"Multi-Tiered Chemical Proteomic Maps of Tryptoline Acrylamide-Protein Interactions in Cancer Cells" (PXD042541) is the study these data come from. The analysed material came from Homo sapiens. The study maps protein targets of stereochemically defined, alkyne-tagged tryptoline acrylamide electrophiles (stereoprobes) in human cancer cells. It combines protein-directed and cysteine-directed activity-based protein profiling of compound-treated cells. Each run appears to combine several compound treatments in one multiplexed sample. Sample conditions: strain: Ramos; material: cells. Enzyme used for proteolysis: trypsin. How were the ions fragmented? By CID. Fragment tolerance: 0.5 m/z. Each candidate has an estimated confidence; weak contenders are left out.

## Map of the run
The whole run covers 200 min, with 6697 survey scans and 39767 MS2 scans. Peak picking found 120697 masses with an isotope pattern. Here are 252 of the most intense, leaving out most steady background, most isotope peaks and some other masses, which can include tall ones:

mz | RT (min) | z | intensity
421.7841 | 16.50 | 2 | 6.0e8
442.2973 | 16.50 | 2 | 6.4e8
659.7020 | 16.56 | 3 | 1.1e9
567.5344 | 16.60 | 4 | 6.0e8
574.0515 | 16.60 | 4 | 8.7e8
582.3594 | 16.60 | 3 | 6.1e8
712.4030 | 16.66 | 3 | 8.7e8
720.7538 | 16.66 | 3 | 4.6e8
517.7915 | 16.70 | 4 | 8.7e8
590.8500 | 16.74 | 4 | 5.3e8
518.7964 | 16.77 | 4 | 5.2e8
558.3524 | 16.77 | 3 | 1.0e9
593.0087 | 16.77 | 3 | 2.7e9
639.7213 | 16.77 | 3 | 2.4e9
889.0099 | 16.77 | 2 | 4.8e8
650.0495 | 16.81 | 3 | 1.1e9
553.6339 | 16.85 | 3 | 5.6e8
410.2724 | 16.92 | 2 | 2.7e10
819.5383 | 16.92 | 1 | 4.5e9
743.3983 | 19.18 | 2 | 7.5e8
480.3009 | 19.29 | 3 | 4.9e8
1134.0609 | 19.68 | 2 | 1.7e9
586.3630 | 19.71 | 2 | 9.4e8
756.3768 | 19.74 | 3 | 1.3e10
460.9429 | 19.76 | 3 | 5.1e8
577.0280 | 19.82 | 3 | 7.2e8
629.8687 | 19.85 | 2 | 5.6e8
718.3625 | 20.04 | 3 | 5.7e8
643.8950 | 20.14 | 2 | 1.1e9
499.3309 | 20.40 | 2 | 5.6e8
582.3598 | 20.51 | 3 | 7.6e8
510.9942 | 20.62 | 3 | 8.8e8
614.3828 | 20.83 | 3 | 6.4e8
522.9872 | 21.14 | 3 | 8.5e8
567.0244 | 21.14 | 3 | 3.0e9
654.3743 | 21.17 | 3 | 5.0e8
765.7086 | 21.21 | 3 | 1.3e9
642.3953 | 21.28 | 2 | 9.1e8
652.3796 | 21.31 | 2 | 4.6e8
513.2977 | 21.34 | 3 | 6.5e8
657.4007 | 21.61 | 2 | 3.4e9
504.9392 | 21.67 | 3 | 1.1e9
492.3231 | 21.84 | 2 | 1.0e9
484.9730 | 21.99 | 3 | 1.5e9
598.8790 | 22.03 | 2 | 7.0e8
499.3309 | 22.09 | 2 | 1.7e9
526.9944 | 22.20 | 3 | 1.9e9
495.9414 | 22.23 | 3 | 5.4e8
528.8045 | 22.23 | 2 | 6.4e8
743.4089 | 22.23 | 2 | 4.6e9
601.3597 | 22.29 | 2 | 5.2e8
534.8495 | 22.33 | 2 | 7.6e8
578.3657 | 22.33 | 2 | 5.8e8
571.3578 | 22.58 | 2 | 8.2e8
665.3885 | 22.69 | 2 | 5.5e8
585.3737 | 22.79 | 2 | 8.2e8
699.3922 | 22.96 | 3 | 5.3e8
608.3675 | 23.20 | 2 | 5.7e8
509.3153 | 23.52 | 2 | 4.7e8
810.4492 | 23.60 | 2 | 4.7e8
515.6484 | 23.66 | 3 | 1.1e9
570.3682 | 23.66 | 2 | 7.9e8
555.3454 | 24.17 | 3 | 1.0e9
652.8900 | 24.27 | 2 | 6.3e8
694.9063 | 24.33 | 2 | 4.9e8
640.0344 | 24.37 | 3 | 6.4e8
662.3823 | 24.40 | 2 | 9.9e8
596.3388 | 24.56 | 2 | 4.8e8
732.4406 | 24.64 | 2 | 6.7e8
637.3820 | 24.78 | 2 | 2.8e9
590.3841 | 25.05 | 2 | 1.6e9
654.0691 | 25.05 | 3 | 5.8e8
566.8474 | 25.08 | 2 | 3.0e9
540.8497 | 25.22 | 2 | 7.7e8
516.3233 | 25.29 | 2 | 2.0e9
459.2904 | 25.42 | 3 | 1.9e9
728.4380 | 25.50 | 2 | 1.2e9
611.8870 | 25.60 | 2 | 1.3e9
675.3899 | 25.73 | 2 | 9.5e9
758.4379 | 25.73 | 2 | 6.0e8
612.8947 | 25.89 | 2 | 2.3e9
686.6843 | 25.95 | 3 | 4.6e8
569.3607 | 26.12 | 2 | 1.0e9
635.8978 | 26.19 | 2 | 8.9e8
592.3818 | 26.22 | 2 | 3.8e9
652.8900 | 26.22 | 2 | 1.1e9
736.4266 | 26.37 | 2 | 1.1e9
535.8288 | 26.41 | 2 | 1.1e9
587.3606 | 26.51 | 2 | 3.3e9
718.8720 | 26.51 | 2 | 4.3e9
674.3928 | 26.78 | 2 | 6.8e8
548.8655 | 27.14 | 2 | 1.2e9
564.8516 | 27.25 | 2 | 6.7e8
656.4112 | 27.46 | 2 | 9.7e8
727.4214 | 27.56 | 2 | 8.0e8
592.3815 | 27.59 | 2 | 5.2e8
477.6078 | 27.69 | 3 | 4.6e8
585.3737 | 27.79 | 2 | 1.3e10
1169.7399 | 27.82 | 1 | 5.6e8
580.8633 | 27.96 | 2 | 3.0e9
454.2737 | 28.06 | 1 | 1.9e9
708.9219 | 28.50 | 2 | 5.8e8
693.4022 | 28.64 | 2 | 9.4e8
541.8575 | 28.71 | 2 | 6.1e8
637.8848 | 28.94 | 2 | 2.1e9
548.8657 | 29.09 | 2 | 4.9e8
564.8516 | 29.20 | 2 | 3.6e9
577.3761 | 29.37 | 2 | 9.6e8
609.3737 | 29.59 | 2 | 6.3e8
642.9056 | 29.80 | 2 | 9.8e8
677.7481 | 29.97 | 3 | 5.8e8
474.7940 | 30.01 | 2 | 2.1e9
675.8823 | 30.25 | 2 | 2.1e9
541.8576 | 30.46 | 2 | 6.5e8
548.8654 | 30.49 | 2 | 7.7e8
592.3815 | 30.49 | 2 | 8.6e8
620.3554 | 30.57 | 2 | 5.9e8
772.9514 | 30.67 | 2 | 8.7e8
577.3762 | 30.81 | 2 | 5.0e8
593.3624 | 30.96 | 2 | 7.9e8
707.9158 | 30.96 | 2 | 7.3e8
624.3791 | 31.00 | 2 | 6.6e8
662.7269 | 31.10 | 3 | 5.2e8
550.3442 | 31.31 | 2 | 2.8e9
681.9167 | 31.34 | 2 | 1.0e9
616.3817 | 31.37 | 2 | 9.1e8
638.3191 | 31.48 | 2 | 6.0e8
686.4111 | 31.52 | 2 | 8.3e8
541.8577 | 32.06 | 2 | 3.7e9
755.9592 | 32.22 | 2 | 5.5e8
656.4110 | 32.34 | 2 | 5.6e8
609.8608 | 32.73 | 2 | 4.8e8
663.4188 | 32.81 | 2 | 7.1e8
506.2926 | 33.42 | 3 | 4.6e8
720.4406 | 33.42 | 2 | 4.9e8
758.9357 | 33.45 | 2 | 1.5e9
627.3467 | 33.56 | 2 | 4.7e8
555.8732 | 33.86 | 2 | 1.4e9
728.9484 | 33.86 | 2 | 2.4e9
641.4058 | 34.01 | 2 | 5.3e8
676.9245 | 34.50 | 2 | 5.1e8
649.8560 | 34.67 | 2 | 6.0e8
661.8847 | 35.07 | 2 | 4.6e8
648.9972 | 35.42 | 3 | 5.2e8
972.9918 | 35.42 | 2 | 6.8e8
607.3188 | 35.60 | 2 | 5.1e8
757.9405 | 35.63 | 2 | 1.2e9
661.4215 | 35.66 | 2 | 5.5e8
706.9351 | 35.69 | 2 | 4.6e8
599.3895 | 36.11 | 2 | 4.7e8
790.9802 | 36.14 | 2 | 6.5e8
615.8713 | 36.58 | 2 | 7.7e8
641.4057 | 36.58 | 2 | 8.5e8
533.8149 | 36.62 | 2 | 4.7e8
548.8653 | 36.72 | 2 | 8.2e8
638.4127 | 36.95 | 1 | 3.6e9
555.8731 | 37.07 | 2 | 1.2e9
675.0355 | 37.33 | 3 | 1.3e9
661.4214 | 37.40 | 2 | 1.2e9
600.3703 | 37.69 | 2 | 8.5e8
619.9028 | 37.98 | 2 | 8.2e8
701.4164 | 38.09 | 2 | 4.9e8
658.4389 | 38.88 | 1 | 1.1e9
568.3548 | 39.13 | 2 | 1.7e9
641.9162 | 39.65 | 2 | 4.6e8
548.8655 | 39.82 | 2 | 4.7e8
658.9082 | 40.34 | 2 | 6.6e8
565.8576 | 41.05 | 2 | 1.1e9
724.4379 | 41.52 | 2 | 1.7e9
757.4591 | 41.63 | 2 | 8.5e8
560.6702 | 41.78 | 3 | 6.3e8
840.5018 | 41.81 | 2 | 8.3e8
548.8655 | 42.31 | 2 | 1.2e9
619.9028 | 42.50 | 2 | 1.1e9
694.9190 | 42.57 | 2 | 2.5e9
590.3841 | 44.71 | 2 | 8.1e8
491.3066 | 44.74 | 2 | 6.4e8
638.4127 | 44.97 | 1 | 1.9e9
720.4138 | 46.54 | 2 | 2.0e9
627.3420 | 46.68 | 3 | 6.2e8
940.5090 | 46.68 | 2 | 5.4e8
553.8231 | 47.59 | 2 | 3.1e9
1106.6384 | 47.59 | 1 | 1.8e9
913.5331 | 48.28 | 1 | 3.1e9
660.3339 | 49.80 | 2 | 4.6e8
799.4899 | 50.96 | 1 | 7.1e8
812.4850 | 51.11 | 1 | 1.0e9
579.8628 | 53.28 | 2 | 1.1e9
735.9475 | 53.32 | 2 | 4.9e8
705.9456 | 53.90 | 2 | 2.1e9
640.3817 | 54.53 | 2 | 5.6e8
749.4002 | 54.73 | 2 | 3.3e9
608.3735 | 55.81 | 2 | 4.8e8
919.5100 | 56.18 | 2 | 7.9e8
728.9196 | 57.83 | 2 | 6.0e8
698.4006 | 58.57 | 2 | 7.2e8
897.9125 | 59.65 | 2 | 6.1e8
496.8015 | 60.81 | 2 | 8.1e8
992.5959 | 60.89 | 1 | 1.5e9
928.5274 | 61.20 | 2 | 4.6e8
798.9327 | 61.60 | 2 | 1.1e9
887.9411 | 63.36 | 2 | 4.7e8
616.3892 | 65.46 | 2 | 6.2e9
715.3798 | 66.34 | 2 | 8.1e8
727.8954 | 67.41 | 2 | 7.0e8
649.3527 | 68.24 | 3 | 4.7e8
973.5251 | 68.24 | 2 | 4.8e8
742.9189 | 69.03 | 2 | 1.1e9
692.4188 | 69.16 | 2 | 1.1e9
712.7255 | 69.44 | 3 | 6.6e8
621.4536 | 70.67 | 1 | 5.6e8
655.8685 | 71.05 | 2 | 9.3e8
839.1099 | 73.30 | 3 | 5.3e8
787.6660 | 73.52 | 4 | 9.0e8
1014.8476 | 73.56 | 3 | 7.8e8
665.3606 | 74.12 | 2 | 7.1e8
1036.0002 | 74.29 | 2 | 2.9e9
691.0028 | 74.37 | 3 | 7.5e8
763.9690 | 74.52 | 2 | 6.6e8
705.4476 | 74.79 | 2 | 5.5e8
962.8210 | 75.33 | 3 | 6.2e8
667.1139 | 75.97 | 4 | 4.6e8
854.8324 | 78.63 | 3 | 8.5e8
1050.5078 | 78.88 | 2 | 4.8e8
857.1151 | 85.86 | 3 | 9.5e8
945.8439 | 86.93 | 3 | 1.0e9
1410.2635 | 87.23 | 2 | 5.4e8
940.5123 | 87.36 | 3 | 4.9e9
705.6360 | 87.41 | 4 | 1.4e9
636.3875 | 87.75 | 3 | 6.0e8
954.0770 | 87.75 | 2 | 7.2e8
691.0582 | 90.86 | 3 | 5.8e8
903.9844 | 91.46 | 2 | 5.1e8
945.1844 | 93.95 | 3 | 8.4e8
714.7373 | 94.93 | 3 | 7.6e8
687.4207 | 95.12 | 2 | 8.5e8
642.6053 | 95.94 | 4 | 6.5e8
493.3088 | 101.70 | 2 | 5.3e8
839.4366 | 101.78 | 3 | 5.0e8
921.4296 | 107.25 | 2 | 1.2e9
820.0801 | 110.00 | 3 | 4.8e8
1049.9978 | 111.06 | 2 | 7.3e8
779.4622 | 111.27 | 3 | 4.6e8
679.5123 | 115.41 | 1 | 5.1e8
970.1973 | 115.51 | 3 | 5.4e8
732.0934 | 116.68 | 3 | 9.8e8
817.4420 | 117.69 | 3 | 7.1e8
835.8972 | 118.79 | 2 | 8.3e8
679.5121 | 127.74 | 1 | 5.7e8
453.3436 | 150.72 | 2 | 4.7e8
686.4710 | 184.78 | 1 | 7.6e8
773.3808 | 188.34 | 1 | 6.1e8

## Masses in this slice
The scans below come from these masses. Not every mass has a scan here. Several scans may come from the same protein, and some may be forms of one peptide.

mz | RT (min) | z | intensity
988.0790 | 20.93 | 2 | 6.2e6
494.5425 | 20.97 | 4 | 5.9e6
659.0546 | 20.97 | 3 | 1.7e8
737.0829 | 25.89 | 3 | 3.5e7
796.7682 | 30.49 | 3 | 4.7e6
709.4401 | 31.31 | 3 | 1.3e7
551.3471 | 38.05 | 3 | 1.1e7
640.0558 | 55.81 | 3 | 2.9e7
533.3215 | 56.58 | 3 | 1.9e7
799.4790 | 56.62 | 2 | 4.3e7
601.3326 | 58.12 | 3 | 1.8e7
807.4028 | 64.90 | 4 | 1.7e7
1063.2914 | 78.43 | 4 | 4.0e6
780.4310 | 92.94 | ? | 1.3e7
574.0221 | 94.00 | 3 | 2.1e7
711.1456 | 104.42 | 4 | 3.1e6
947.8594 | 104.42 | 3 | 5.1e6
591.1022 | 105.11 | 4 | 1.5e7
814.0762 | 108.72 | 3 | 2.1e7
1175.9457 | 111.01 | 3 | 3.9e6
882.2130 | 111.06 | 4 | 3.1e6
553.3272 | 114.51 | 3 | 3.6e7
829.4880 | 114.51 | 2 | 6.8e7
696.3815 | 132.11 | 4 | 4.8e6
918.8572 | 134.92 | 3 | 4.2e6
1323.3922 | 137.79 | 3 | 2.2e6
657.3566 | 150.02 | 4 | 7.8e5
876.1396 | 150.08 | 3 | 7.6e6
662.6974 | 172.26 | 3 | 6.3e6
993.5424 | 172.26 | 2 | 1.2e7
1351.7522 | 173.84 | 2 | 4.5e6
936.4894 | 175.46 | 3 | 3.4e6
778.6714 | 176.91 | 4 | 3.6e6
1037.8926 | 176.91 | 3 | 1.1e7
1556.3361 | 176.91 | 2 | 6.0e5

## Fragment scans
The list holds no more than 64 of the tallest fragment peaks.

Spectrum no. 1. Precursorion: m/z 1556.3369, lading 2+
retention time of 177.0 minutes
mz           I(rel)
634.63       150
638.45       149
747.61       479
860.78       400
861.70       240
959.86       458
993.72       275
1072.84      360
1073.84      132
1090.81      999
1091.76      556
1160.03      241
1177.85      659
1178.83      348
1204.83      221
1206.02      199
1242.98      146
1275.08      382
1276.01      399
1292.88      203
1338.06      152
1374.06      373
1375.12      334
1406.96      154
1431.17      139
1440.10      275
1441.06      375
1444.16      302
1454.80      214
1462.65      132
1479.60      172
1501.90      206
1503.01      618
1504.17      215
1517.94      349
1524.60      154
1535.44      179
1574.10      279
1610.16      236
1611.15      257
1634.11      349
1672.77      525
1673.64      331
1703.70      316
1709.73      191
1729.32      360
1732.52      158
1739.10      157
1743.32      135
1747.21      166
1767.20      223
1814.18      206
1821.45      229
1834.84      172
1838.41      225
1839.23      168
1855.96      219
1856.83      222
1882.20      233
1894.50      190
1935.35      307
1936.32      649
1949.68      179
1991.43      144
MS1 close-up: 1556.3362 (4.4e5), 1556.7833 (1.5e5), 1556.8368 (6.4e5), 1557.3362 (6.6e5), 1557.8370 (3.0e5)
First choice: (tmtpro)-TDLLIVLSDVEGLFDSPPGSDDAK(tmtpro)
Chance of being right: 99%
Other candidates: none found
Peak identities: 634.63 -> b3+, 747.61 -> b4+, 860.78 -> b5+, 861.70 -> b5+ iso1, 959.86 -> b6+, 993.72 -> y7+, 1072.84 -> b7+, 1073.84 -> b7+ iso1, 1090.81 -> y8+, 1091.76 -> y8+ iso1, 1160.03 -> b8+, 1177.85 -> y9+, 1178.83 -> y9+ iso1, 1275.08 -> b9+, 1292.88 -> y10+, 1374.06 -> b10+, 1375.12 -> b10+ iso1, 1440.10 -> y11+, 1503.01 -> b11+, 1504.17 -> b11+ iso1, 1610.16 -> y13+, 1611.15 -> y13+ iso1, 1739.10 -> y14+, 1935.35 -> b15+

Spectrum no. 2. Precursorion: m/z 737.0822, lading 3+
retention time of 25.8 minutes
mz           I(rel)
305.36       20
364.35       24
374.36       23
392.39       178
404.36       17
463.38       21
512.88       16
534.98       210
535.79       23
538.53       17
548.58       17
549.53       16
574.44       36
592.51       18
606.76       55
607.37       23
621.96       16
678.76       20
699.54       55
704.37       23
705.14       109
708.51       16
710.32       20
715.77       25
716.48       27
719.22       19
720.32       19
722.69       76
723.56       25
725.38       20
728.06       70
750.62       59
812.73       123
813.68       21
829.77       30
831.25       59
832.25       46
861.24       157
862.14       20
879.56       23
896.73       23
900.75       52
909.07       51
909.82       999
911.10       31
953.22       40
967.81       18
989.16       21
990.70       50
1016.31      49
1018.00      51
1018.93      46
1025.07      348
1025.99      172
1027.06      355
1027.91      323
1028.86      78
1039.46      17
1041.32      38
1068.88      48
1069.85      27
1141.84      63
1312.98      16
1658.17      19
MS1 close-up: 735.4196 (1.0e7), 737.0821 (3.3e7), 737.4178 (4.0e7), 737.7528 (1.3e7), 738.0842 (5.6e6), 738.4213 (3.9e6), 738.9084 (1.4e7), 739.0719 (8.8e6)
First choice: (tmtpro)-SPPPELTDTATSTK(tmtpro)R
Chance of being right: 99%
Other candidates: none found
Peak identities: 364.35 -> a1+, 392.39 -> b1+, 534.98 -> y7++, 812.73 -> b5+ or y12++, 861.24 -> y13++, 896.73 -> y5+, 900.75 -> y14-H2O++, 909.82 -> y14++, 967.81 -> y6+, 1027.06 -> b7+, 1068.88 -> y7+, 1069.85 -> y7+ iso1, 1141.84 -> b8+

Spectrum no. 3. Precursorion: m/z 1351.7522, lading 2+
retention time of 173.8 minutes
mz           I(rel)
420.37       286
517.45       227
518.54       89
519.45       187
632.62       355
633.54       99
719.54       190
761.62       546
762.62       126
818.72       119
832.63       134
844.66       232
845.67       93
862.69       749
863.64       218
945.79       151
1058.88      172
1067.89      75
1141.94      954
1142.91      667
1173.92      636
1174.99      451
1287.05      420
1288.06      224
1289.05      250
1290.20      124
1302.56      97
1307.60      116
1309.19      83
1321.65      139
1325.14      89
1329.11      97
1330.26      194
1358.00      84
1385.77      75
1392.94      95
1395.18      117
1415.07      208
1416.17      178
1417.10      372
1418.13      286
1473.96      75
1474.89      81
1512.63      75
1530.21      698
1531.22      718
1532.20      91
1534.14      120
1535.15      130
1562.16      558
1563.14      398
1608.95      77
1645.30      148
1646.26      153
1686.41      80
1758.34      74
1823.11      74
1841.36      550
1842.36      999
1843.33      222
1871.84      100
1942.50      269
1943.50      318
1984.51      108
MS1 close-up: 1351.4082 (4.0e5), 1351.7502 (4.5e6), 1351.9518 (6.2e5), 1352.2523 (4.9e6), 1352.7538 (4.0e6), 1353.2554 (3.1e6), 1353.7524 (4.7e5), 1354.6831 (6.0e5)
First choice: (tmtpro)-DVLETPVDLAGFPVLLSDTAGLR
Chance of being right: 99%
Other candidates: none found
Peak identities: 420.37 -> b1+, 517.45 -> y5+, 518.54 -> y5+ iso1, 519.45 -> b2+, 632.62 -> y6+ or b3+, 719.54 -> y7+, 761.62 -> b4+, 762.62 -> b4+ iso1, 832.63 -> y8+, 844.66 -> b5-H2O+, 845.67 -> b5-H2O+ iso1, 862.69 -> b5+, 863.64 -> b5+ iso1, 945.79 -> y9+, 1058.88 -> b7+, 1141.94 -> y11+, 1142.91 -> y11+ iso1, 1173.92 -> b8+, 1174.99 -> b8+ iso1, 1287.05 -> b9+, 1288.06 -> b9+ iso1, 1289.05 -> y12+, 1290.20 -> y12+ iso1, 1358.00 -> b10+, 1415.07 -> b11+, 1416.17 -> b11+ iso1, 1417.10 -> y14+, 1418.13 -> y14+ iso1, 1530.21 -> y15+, 1531.22 -> y15+ iso1, 1534.14 -> a12+, 1562.16 -> b12+, 1563.14 -> b12+ iso1, 1645.30 -> y16+, 1646.26 -> y16+ iso1, 1758.34 -> b14+, 1823.11 -> y18-H2O+, 1841.36 -> y18+, 1942.50 -> y19+, 1943.50 -> y19+ iso1, 1984.51 -> b16+

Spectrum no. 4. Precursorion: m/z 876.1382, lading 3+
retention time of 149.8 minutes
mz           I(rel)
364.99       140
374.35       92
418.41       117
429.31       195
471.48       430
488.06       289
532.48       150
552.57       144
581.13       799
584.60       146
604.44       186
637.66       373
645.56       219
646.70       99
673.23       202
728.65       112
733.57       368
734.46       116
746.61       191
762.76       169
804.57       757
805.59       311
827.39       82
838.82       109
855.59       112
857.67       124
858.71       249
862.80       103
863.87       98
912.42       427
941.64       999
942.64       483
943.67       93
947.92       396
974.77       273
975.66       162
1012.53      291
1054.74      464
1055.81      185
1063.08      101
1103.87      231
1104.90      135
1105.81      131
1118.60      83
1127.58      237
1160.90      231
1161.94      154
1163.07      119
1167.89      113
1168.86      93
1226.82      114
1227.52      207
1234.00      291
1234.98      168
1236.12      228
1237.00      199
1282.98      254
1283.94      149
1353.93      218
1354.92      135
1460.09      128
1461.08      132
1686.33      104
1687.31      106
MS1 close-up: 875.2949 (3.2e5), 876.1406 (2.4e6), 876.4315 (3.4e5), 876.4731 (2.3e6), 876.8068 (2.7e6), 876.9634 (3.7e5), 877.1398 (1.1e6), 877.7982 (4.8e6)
First choice: (tmtpro)-LNLTEVEGLADLIHAETEAQR
Chance of being right: 99%
Other candidates: none found
Peak identities: 374.35 -> y3+, 418.41 -> b1+, 471.48 -> y8++, 532.48 -> b2+, 581.13 -> b8++, 584.60 -> y10++, 604.44 -> y5+, 637.66 -> b9++, 645.56 -> b3+, 646.70 -> b3+ iso1, 673.23 -> b10++, 728.65 -> b4-H2O+, 733.57 -> y6+, 734.46 -> y6+ iso1, 746.61 -> b4+, 762.76 -> y14++, 804.57 -> y7+, 805.59 -> y7+ iso1, 827.39 -> y15++, 857.67 -> b5-H2O+, 858.71 -> b5-NH3+, 912.42 -> b14++, 941.64 -> y8+, 942.64 -> y8+ iso1, 947.92 -> b15++, 974.77 -> b6+, 975.66 -> b6+ iso1, 1012.53 -> b16++, 1054.74 -> y9+, 1055.81 -> y9+ iso1, 1103.87 -> b7+, 1104.90 -> b7+ iso1, 1127.58 -> b18++, 1160.90 -> b8+, 1161.94 -> b8+ iso1, 1167.89 -> y10+, 1168.86 -> y10+ iso1, 1226.82 -> b20++, 1282.98 -> y11+, 1283.94 -> y11+ iso1, 1353.93 -> y12+, 1354.92 -> y12+ iso1, 1460.09 -> b11+, 1461.08 -> b11+ iso1

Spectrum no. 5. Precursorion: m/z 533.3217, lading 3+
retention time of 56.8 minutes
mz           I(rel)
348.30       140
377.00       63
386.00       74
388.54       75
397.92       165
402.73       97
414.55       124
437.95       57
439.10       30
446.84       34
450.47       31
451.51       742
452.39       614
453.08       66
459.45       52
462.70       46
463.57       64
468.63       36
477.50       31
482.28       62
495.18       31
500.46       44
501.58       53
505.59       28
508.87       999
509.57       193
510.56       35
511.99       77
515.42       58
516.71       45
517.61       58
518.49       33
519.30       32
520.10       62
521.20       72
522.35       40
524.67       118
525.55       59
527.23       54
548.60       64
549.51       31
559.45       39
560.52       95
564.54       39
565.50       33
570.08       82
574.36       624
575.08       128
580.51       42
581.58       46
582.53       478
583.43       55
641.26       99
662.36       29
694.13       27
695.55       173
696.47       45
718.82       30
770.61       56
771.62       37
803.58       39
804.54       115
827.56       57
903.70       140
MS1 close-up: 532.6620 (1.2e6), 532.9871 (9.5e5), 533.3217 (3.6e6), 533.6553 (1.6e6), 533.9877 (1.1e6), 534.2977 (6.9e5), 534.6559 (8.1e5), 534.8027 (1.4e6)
First choice: (tmtpro)-SSEPVVIMK(tmtpro)
Chance of being right: 99%
Other candidates: none found
Peak identities: 348.30 -> y3++, 397.92 -> y4++, 402.73 -> b5++, 451.51 -> y1+, 508.87 -> b7++, 560.52 -> y7++, 564.54 -> y2-H2O+, 574.36 -> b8++, 580.51 -> a3+, 582.53 -> y2+, 583.43 -> y2+ iso1, 695.55 -> y3+, 696.47 -> y3+ iso1, 804.54 -> b5+, 903.70 -> b6+

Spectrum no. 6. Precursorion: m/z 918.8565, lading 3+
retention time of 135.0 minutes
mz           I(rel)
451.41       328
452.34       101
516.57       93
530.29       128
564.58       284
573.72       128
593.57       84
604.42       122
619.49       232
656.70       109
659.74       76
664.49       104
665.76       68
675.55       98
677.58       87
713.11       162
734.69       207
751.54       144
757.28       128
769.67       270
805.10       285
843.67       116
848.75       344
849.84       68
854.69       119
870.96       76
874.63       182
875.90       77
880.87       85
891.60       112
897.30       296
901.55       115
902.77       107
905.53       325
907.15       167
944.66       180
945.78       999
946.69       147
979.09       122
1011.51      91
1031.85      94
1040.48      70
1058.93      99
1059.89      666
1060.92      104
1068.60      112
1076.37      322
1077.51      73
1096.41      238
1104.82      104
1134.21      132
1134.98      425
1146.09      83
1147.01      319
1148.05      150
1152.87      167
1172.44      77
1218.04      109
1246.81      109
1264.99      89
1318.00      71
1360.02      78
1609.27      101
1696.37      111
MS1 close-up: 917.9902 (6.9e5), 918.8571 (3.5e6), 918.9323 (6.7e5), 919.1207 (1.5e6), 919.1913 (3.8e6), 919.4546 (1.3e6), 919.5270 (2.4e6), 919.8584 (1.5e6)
First choice: (tmtpro)-ADGAPSAAPPDGLLASPDLGLLK(tmtpro)
Chance of being right: 99%
Other candidates: none found
Peak identities: 451.41 -> y1+, 452.34 -> y1+ iso1, 564.58 -> y2+, 619.49 -> b4+, 656.70 -> b12++, 659.74 -> y3-H2O+, 677.58 -> y3+, 713.11 -> b13++, 734.69 -> y4+, 769.67 -> b14++, 805.10 -> b15++, 848.75 -> b16++, 874.63 -> b7+, 897.30 -> b17++, 905.53 -> y15++, 1011.51 -> b19++ or y18-H2O++, 1059.89 -> y7+, 1060.92 -> y7+ iso1, 1096.41 -> b21++, 1147.01 -> y8+, 1148.05 -> y8+ iso1, 1152.87 -> b22++, 1218.04 -> y9+

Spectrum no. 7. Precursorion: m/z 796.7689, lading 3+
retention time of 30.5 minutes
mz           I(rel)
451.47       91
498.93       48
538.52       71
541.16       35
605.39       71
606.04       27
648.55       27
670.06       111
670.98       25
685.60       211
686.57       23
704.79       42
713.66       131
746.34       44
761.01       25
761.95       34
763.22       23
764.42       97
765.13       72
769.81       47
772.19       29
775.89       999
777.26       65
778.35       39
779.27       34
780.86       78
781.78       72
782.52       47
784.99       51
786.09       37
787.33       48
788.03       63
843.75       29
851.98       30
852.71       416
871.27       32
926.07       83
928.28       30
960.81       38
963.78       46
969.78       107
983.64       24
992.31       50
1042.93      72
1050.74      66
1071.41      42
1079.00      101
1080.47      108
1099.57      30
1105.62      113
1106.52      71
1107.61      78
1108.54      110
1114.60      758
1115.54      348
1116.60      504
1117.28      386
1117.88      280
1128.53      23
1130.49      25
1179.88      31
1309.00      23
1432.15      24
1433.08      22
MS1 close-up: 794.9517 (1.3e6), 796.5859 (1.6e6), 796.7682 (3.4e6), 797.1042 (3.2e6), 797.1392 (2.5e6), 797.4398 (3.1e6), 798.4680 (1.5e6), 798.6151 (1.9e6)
First choice: (tmtpro)-TQNK(tmtpro)EESYDFSK(tmtpro)
Chance of being right: 99%
Other candidates: none found
Peak identities: 451.47 -> y1+, 538.52 -> y2+, 648.55 -> b3+, 670.06 -> b6++, 685.60 -> y3+, 686.57 -> y3+ iso1, 713.66 -> b7++, 782.52 -> y4-H2O+, 852.71 -> b9++, 871.27 -> y9++, 926.07 -> b10++, 928.28 -> y10++, 963.78 -> y5+, 969.78 -> b11++, 992.31 -> y11++, 1050.74 -> y6+, 1179.88 -> y7+

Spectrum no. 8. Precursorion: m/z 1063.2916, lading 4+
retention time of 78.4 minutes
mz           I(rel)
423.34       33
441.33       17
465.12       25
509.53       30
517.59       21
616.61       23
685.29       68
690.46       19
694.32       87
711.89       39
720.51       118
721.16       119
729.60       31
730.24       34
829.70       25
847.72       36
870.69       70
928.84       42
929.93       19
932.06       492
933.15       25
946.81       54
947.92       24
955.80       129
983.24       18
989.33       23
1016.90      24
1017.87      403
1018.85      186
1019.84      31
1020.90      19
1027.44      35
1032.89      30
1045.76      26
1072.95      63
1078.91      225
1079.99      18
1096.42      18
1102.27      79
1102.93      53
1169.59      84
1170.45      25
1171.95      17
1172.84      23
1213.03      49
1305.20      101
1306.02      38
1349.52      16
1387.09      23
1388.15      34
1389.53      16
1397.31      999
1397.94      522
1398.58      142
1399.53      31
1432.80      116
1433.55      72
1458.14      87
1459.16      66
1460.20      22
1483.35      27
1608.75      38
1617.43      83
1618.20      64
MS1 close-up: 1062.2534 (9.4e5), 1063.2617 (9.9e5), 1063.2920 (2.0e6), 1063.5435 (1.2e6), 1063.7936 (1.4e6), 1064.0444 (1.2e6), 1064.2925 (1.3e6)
First choice: (tmtpro)-IVVGSSVAPGNTAPSPSSPTSPTSDATTSLEMNN(deam)PHAIPR
Chance of being right: 35%
Other candidates: (tmtpro)-IVVGSSVAPGNTAPSPSSPTSPTSDATTSLEMN(deam)NPHAIPR, 30%; (tmtpro)-IVVGSSVAPGNTAPSPSSPTSPTSDATTSLEMNNPHAIPR via the M+1 peak, 5%
Peak identities, taking the likeliest candidate: 517.59 -> b2+, 616.61 -> b3+, 694.32 -> b12++, 829.70 -> b6-H2O+, 847.72 -> b6+, 928.84 -> b7-H2O+, 929.93 -> b7-H2O+ iso1, 932.06 -> y27+++, 946.81 -> b7+, 947.92 -> b7+ iso1, 955.80 -> y28+++, 1017.87 -> b8+, 1018.85 -> b8+ iso1, 1078.91 -> y32+++, 1169.59 -> y22++, 1171.95 -> b10+, 1305.20 -> y25++, 1387.09 -> b12+, 1397.31 -> y27++, 1432.80 -> y28++, 1458.14 -> b13+, 1459.16 -> b13+ iso1, 1483.35 -> y29++, 1617.43 -> y32++

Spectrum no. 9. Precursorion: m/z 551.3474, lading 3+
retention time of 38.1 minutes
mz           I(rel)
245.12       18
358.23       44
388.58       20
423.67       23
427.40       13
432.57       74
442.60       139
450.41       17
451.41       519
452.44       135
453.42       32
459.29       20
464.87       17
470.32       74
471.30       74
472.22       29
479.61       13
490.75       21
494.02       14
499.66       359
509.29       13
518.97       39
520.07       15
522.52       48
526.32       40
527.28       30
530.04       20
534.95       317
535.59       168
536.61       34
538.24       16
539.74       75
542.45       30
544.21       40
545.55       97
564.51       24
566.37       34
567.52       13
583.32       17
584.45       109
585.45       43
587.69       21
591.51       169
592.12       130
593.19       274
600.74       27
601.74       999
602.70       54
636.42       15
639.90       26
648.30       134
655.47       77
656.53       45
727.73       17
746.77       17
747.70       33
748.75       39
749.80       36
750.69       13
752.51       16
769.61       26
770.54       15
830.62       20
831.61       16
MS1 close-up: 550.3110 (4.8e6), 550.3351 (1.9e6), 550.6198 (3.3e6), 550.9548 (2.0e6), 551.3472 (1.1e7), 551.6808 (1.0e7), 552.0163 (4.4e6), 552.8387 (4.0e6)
First choice: DEILLANK(tmtpro)K(tmtpro)
Chance of being right: 99%
Other candidates: none found
Peak identities: 358.23 -> b3+, 442.60 -> y2++, 451.41 -> y1+, 452.44 -> y1+ iso1, 471.30 -> b4+, 472.22 -> b4+ iso1, 499.66 -> y3++, 534.95 -> y4++, 545.55 -> prec-H2O+++, 566.37 -> b5-H2O+, 567.52 -> b5-H2O+ iso1, 584.45 -> b5+, 585.45 -> b5+ iso1, 591.51 -> y5++, 601.74 -> b8++, 648.30 -> y6++, 655.47 -> b6+

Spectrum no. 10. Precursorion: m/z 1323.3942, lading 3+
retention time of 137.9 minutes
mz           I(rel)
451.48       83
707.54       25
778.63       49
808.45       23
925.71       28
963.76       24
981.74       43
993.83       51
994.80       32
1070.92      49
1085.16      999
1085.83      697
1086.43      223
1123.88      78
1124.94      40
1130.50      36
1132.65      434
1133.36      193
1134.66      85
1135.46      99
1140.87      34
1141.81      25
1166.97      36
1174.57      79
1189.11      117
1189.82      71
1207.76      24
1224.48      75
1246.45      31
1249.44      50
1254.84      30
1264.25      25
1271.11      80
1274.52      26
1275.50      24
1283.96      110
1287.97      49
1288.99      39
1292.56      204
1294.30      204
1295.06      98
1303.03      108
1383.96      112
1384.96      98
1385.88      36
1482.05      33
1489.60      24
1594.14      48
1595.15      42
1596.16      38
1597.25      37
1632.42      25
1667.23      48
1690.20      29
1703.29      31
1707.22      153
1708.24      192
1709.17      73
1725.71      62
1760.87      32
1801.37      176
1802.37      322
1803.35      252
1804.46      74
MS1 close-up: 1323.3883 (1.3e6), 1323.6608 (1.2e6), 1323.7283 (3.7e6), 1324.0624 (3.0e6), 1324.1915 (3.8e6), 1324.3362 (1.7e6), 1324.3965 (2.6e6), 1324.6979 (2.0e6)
First choice: (tmtpro)-M(ox)NIVPIVNTNDAVVPPAEPNSDLQGVNVISVK(tmtpro)
Chance of being right: 60%
Other candidates: none found
Peak identities: 451.48 -> y1+, 778.63 -> b4+, 963.76 -> y6+, 1070.92 -> b7-NH3+, 1303.03 -> b9+, 1482.05 -> y26-H2O++, 1801.37 -> b14+

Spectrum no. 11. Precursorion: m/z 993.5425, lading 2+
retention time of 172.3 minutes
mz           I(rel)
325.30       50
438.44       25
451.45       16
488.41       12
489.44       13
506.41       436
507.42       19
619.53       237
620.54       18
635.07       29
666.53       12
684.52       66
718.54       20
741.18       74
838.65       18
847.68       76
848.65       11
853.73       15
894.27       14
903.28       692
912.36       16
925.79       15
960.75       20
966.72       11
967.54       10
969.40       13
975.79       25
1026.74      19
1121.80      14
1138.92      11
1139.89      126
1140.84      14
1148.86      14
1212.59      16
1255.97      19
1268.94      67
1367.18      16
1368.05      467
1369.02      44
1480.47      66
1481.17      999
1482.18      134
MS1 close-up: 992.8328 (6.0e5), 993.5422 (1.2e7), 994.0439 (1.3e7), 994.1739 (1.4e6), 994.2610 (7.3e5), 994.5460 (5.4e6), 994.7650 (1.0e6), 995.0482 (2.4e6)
First choice: (tmtpro)-GFSELSTLEVLPQVY
Chance of being right: 99%
Other candidates: none found
Peak identities: 506.41 -> y4+, 507.42 -> y4+ iso1, 619.53 -> y5+, 620.54 -> y5+ iso1, 718.54 -> y6+, 847.68 -> y7+, 848.65 -> y7+ iso1, 960.75 -> y8+, 1026.74 -> b7+, 1139.89 -> b8+, 1140.84 -> b8+ iso1, 1268.94 -> b9+, 1368.05 -> b10+, 1369.02 -> b10+ iso1, 1481.17 -> b11+, 1482.18 -> b11+ iso1

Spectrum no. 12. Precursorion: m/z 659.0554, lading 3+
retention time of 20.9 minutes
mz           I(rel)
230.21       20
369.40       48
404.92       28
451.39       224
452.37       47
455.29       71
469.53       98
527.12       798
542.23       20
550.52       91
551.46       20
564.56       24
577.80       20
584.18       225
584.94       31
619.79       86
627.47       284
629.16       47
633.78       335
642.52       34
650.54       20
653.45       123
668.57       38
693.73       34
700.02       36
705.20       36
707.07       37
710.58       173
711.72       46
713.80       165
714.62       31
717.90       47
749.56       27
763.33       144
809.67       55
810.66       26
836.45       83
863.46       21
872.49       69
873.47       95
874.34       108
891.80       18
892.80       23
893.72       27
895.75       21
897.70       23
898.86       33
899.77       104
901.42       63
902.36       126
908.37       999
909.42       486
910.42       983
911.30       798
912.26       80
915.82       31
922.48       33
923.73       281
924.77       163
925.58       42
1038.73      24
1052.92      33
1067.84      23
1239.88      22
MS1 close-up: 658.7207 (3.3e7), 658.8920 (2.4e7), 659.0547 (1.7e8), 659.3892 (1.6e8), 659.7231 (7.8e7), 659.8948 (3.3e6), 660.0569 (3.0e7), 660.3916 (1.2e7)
First choice: (tmtpro)-K(tmtpro)AEDNVC(cam)VK(tmtpro)
Chance of being right: 99%
Other candidates: none found
Peak identities: 369.40 -> b1++, 404.92 -> b2++, 451.39 -> y1+, 452.37 -> y1+ iso1, 469.53 -> b3++, 527.12 -> b4++, 550.52 -> y2+, 551.46 -> y2+ iso1, 584.18 -> b5++, 619.79 -> y8++, 633.78 -> b6++, 653.45 -> prec-H2O+++, 710.58 -> y3+, 711.72 -> y3+ iso1, 713.80 -> b7++, 763.33 -> b8++, 809.67 -> y4+, 810.66 -> y4+ iso1, 923.73 -> y5+, 924.77 -> y5+ iso1, 1038.73 -> y6+, 1052.92 -> b4+

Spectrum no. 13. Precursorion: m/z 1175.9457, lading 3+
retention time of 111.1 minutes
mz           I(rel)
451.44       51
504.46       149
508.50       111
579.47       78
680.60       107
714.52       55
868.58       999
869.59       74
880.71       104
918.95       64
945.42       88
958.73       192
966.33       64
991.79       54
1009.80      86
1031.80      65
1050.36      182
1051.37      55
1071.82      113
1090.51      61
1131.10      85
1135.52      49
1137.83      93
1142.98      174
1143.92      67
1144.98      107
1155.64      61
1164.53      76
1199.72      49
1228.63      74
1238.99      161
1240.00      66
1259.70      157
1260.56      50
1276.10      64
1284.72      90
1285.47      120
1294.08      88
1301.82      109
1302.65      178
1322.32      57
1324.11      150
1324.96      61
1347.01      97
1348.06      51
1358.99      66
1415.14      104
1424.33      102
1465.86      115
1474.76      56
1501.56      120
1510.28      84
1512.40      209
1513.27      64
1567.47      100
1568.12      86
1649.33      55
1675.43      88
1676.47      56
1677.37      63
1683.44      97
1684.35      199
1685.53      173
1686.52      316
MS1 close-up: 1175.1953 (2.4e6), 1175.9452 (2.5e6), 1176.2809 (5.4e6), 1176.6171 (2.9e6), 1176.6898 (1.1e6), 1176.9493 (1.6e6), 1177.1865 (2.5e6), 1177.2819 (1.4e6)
First choice: (tmtpro)-AQPLEDLAGFTELSETSGHTQESLTAGK(tmtpro)
Chance of being right: 99%
Other candidates: none found
Peak identities: 451.44 -> y1+, 504.46 -> b2+, 508.50 -> y2+, 579.47 -> y3+, 680.60 -> y4+, 714.52 -> b4+, 880.71 -> y6+, 958.73 -> b6+, 991.79 -> y7-H2O+, 1009.80 -> y7+, 1071.82 -> b7+, 1137.83 -> y8+, 1144.98 -> b19++, 1164.53 -> y19++, 1199.72 -> b9+, 1238.99 -> y9+, 1240.00 -> y9+ iso1, 1284.72 -> y22++, 1324.11 -> b22++, 1347.01 -> b10+, 1348.06 -> b10+ iso1

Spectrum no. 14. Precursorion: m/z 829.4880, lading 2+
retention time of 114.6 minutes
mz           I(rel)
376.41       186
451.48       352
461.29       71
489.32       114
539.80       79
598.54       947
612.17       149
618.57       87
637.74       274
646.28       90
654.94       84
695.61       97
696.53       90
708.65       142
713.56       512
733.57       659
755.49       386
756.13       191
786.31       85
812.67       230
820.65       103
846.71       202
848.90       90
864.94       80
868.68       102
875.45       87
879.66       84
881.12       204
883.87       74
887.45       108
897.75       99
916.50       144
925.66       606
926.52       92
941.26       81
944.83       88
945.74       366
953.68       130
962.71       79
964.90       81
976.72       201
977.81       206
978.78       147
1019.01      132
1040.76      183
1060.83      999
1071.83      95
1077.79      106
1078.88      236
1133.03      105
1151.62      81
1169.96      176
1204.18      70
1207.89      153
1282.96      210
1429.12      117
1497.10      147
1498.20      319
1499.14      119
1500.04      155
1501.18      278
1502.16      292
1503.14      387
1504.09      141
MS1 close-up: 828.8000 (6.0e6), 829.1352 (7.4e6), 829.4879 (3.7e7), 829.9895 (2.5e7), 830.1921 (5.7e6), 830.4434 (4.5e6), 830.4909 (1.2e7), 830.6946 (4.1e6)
First choice: (tmtpro)-ALEDLVDFK(tmtpro)
Chance of being right: 99%
Other candidates: none found
Peak identities: 376.41 -> b1+, 451.48 -> y1+, 598.54 -> y2+, 618.57 -> b3+, 695.61 -> y3-H2O+, 713.56 -> y3+, 733.57 -> b4+, 812.67 -> y4+, 820.65 -> prec-H2O++, 846.71 -> b5+, 925.66 -> y5+, 926.52 -> y5+ iso1, 945.74 -> b6+, 1040.76 -> y6+, 1060.83 -> b7+, 1207.89 -> b8+, 1282.96 -> y8+

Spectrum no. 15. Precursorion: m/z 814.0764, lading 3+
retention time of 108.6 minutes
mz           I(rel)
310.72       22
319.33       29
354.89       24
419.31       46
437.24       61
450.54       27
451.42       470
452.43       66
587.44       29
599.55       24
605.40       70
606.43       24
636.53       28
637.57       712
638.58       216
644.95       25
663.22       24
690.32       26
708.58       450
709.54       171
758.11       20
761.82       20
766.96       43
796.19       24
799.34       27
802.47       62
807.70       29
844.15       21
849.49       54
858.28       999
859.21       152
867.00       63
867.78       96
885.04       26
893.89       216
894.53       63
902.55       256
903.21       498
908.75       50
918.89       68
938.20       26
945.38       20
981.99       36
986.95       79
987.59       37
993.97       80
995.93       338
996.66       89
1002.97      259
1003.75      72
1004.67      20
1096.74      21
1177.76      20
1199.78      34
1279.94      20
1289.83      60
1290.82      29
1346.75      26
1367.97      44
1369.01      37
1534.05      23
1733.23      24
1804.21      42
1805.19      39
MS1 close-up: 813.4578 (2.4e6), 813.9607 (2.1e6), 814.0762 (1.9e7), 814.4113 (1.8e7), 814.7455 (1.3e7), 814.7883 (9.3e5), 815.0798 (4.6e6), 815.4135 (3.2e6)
First choice: none found

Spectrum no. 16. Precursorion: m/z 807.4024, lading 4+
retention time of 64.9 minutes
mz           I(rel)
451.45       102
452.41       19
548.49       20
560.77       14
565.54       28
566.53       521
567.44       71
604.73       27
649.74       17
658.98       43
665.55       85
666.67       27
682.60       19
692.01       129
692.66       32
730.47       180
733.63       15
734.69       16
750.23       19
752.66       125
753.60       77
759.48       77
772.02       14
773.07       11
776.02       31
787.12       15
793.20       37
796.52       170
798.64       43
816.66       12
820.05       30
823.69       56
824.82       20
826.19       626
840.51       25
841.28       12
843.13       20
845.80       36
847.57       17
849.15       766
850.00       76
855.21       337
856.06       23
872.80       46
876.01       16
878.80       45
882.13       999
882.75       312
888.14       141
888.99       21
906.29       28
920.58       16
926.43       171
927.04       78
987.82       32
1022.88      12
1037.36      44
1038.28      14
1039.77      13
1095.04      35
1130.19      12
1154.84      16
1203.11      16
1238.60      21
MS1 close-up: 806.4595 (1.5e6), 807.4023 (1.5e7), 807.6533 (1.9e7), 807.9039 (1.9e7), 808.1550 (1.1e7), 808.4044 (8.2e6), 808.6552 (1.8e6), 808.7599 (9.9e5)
First choice: (tmtpro)-GIPVMGHSEGIC(cam)HMYVDSEASVDK(tmtpro)
Chance of being right: 99%
Other candidates: none found
Peak identities: 451.45 -> y1+, 452.41 -> y1+ iso1, 566.53 -> y2+, 567.44 -> y2+ iso1, 665.55 -> y3+, 666.67 -> y3+ iso1, 692.01 -> b11++ or b16+++, 730.47 -> b17+++, 752.66 -> y4+, 753.60 -> y4+ iso1, 796.52 -> b19-H2O+++, 823.69 -> y5+, 824.82 -> y5+ iso1, 826.19 -> b20+++, 840.51 -> b13++, 843.13 -> y12++, 855.21 -> b21+++, 888.14 -> b22+++, 906.29 -> b14++, 926.43 -> b23+++, 987.82 -> b15++, 1037.36 -> b16++

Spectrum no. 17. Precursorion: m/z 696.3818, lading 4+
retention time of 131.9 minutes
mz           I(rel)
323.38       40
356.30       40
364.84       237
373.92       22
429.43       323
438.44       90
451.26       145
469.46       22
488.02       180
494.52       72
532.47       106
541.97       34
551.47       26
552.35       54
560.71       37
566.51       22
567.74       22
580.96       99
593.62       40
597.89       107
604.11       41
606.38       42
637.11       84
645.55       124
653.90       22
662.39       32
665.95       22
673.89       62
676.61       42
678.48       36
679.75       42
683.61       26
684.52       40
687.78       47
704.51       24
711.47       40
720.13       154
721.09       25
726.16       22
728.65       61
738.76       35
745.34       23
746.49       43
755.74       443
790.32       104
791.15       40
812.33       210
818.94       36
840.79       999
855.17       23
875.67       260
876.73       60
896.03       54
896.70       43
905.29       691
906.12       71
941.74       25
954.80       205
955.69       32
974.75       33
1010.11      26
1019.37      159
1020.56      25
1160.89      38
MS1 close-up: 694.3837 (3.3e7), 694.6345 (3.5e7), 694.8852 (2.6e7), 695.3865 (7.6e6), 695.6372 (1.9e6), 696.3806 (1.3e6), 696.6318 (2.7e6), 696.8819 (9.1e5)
Compared with scan 4, this peptide measures about 156.11 Da heavier. Shared peaks include that scan's b2+, b3+, b6+, b8+ and b8++. Shifted by that mass, divided by the ion's charge: that scan's y14++ to 840.79 (y15++ here), y15++ to 905.29 (y16++ here).
First choice: (tmtpro)-LNLTEVEGLADLIHAETEAQRR
Chance of being right: 90%
Other candidates: none found
Peak identities: 438.44 -> b5++, 488.02 -> b6++, 532.47 -> b2+, 580.96 -> b8++, 597.89 -> y16-H2O+++, 637.11 -> y17+++, 645.55 -> b3+, 720.13 -> y12++, 728.65 -> b4-H2O+, 755.74 -> y13++, 812.33 -> y14++, 840.79 -> y15++, 875.67 -> b5+, 876.73 -> b5+ iso1, 905.29 -> y16++, 954.80 -> y17++, 974.75 -> b6+, 1019.37 -> y18++, 1160.89 -> b8+

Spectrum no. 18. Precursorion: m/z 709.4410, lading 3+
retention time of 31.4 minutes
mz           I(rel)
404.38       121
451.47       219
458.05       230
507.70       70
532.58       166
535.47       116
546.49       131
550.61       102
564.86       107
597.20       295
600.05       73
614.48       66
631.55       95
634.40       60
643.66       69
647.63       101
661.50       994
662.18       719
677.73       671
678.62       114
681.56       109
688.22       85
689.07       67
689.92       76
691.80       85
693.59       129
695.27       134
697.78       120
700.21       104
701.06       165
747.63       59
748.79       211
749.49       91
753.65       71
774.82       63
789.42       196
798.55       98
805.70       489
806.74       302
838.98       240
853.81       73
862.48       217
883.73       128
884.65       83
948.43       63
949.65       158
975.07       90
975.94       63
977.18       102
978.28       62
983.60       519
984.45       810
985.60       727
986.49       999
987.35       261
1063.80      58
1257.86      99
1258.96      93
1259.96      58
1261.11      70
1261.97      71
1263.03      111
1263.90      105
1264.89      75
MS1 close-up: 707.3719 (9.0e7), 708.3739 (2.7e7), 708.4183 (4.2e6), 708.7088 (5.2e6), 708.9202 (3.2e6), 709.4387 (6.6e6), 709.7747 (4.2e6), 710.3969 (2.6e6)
First choice: (tmtpro)-VQVK(tmtpro)EEPSAVK(tmtpro)
Chance of being right: 99%
Other candidates: none found
Peak identities: 404.38 -> b1+, 451.47 -> y1+, 550.61 -> y2+, 597.20 -> b5++, 614.48 -> b3-NH3+, 631.55 -> b3+, 661.50 -> b6++, 701.06 -> b7-H2O++, 748.79 -> y8++, 753.65 -> b8++, 789.42 -> b9++ or y9-H2O++, 805.70 -> y5+, 806.74 -> y5+ iso1, 838.98 -> b10++, 862.48 -> y10++

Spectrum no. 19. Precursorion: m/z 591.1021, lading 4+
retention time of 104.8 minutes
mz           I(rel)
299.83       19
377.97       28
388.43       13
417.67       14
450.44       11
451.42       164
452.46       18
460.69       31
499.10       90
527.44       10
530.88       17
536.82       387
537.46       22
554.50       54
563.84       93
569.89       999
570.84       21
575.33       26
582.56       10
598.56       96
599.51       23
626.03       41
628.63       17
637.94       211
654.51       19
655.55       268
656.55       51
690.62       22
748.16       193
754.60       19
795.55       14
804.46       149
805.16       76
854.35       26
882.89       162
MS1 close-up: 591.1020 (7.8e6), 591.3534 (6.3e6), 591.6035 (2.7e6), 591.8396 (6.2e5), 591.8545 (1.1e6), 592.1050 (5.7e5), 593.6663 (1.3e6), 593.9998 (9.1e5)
First choice: (tmtpro)-EK(tmtpro)AEALEDLVGFK(tmtpro)
Chance of being right: 99%
Other candidates: none found
Peak identities: 377.97 -> y4++, 451.42 -> y1+, 452.46 -> y1+ iso1, 598.56 -> y2+, 599.51 -> y2+ iso1, 626.03 -> b6++, 655.55 -> y3+, 656.55 -> y3+ iso1, 690.62 -> b7++, 748.16 -> b8++, 804.46 -> b9++, 854.35 -> b10++, 882.89 -> b11++

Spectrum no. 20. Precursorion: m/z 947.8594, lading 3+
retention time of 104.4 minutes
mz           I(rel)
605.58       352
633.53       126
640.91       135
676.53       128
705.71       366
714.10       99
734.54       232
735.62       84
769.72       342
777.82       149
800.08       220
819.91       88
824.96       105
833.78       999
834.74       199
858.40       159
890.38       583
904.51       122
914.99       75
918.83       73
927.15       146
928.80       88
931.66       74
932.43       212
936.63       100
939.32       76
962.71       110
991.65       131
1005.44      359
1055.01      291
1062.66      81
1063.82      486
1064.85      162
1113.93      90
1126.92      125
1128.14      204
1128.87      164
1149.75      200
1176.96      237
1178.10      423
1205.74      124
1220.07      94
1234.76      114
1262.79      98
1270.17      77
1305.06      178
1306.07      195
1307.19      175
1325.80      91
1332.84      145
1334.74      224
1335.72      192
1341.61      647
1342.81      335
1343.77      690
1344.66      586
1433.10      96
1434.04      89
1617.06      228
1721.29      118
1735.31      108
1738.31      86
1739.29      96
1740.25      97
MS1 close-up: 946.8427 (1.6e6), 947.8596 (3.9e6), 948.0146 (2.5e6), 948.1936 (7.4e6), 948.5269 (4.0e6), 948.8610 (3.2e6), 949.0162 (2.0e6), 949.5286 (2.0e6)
First choice: (tmtpro)-QNK(tmtpro)TEAEQQITEVFVLAER
Chance of being right: 99%
Other candidates: none found
Peak identities: 605.58 -> b5++, 705.71 -> b7++, 734.54 -> y6+, 735.62 -> y6+ iso1, 769.72 -> b8++, 833.78 -> y7+, 834.74 -> y7+ iso1, 890.38 -> b10++, 931.66 -> b11-H2O++, 962.71 -> y8+, 1005.44 -> b12++, 1055.01 -> b13++, 1063.82 -> y9+, 1064.85 -> y9+ iso1, 1176.96 -> y10+, 1178.10 -> b15++, 1270.17 -> b17++, 1305.06 -> y11+, 1433.10 -> y12+, 1434.04 -> y12+ iso1

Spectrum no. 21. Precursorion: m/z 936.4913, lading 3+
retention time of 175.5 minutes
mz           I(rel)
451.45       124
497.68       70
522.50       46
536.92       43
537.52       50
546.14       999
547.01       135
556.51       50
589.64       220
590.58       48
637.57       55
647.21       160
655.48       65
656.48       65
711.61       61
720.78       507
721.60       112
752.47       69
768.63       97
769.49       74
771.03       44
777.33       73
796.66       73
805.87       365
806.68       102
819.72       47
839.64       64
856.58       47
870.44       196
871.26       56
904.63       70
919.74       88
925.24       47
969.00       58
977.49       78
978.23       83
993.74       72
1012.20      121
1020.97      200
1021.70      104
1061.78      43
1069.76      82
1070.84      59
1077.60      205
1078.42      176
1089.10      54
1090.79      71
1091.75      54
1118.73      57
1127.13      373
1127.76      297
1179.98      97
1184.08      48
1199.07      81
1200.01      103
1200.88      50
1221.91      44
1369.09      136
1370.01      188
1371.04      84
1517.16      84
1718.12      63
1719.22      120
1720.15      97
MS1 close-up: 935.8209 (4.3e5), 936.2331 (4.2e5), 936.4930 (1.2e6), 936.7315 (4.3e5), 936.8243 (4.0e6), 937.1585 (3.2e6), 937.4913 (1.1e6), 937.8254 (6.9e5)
Compared with scan 1, this peptide measures about 304.21 Da lighter. Shared peaks include that scan's y7+ and y8+. Moved by the same mass: that scan's b5+ to 556.51, b6+ to 655.48, b7+ to 768.63, b10+ to 1069.76.
First choice: TDLLIVLSDVEGLFDSPPGSDDAK(tmtpro)
Chance of being right: 99%
Other candidates: none found
Peak identities: 451.45 -> y1+, 522.50 -> y2+, 546.14 -> y8++, 556.51 -> b5+, 589.64 -> y9++, 647.21 -> y10++, 655.48 -> b6+, 720.78 -> y11++, 752.47 -> y4+, 768.63 -> b7+, 777.33 -> y12++, 796.66 -> y13-H2O++, 805.87 -> y13++, 839.64 -> y5+, 919.74 -> y15++, 993.74 -> y7+, 1020.97 -> y17++, 1069.76 -> b10+, 1070.84 -> b10+ iso1, 1090.79 -> y8+, 1091.75 -> y8+ iso1, 1369.09 -> b13+, 1718.12 -> b16+

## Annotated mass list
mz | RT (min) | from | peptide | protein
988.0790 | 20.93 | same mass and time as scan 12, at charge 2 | (tmtpro)-K(tmtpro)AEDNVC(cam)VK(tmtpro) | MKI67
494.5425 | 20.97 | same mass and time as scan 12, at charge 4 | (tmtpro)-K(tmtpro)AEDNVC(cam)VK(tmtpro) | MKI67
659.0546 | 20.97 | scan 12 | (tmtpro)-K(tmtpro)AEDNVC(cam)VK(tmtpro) | MKI67
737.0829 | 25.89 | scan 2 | (tmtpro)-SPPPELTDTATSTK(tmtpro)R | MKI67
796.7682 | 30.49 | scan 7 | (tmtpro)-TQNK(tmtpro)EESYDFSK(tmtpro) | TJP2
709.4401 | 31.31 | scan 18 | (tmtpro)-VQVK(tmtpro)EEPSAVK(tmtpro) | MKI67
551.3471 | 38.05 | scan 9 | DEILLANK(tmtpro)K(tmtpro) | ALDH18A1
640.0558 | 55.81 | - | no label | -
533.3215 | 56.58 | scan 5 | (tmtpro)-SSEPVVIMK(tmtpro) | MKI67
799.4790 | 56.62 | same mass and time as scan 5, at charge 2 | (tmtpro)-SSEPVVIMK(tmtpro) | MKI67
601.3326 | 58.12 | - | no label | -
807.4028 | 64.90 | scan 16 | (tmtpro)-GIPVMGHSEGIC(cam)HMYVDSEASVDK(tmtpro) | ALDH18A1
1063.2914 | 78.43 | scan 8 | (tmtpro)-IVVGSSVAPGNTAPSPSSPTSPTSDATTSLEMNN(deam)PHAIPR (only a guess) | NUMB, if the peptide is right
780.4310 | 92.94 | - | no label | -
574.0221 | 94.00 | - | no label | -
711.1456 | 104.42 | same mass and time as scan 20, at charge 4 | (tmtpro)-QNK(tmtpro)TEAEQQITEVFVLAER | MKI67
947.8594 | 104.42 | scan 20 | (tmtpro)-QNK(tmtpro)TEAEQQITEVFVLAER | MKI67
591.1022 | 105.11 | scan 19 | (tmtpro)-EK(tmtpro)AEALEDLVGFK(tmtpro) | MKI67
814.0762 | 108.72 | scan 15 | no label | -
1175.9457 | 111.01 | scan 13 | (tmtpro)-AQPLEDLAGFTELSETSGHTQESLTAGK(tmtpro) | MKI67
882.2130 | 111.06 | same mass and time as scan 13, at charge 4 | (tmtpro)-AQPLEDLAGFTELSETSGHTQESLTAGK(tmtpro) | MKI67
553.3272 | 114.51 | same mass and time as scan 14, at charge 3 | (tmtpro)-ALEDLVDFK(tmtpro) | MKI67
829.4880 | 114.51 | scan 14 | (tmtpro)-ALEDLVDFK(tmtpro) | MKI67
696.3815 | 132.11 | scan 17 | (tmtpro)-LNLTEVEGLADLIHAETEAQRR | GTPBP3
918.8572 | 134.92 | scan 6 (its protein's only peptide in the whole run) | (tmtpro)-ADGAPSAAPPDGLLASPDLGLLK(tmtpro) | JUND (rests on one peptide)
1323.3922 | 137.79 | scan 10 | (tmtpro)-M(ox)NIVPIVNTNDAVVPPAEPNSDLQGVNVISVK(tmtpro) (uncertain) | ALDH18A1, if the peptide is right
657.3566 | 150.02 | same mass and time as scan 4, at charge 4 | (tmtpro)-LNLTEVEGLADLIHAETEAQR | GTPBP3
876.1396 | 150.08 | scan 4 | (tmtpro)-LNLTEVEGLADLIHAETEAQR | GTPBP3
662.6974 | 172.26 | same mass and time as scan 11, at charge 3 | (tmtpro)-GFSELSTLEVLPQVY | TRMT61A
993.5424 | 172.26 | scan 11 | (tmtpro)-GFSELSTLEVLPQVY | TRMT61A
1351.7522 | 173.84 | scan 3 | (tmtpro)-DVLETPVDLAGFPVLLSDTAGLR | GTPBP3
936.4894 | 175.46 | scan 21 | TDLLIVLSDVEGLFDSPPGSDDAK(tmtpro) | ALDH18A1
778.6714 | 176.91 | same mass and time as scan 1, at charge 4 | (tmtpro)-TDLLIVLSDVEGLFDSPPGSDDAK(tmtpro) | ALDH18A1
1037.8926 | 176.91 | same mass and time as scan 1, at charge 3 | (tmtpro)-TDLLIVLSDVEGLFDSPPGSDDAK(tmtpro) | ALDH18A1
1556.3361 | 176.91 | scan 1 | (tmtpro)-TDLLIVLSDVEGLFDSPPGSDDAK(tmtpro) | ALDH18A1

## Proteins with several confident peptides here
- Scans 1, 9, 16 and 21: 3 peptides of Delta-1-pyrroline-5-carboxylate synthase (ALDH18A1, P54886). These scans cover residues 259-282, 401-409 and 573-596 of its 795 residues. Scan 10 may belong here too.
- Scans 2, 5, 12, 13, 14, 18, 19 and 20: 8 peptides of Proliferation marker protein Ki-67 (MKI67, P46013). These scans cover residues 2429-2441, 2555-2563, 2588-2602, 2673-2700, 2731-2741, 3041-3049, 3096-3114 and 3235-3243 of its 3256 residues.
- Scans 3, 4 and 17: 3 peptides of 5-taurinomethyluridine-[tRNA] synthase subunit GTPB3, mitochondrial (GTPBP3, Q969Y2). These scans cover residues 153-174 and 286-308 of its 492 residues.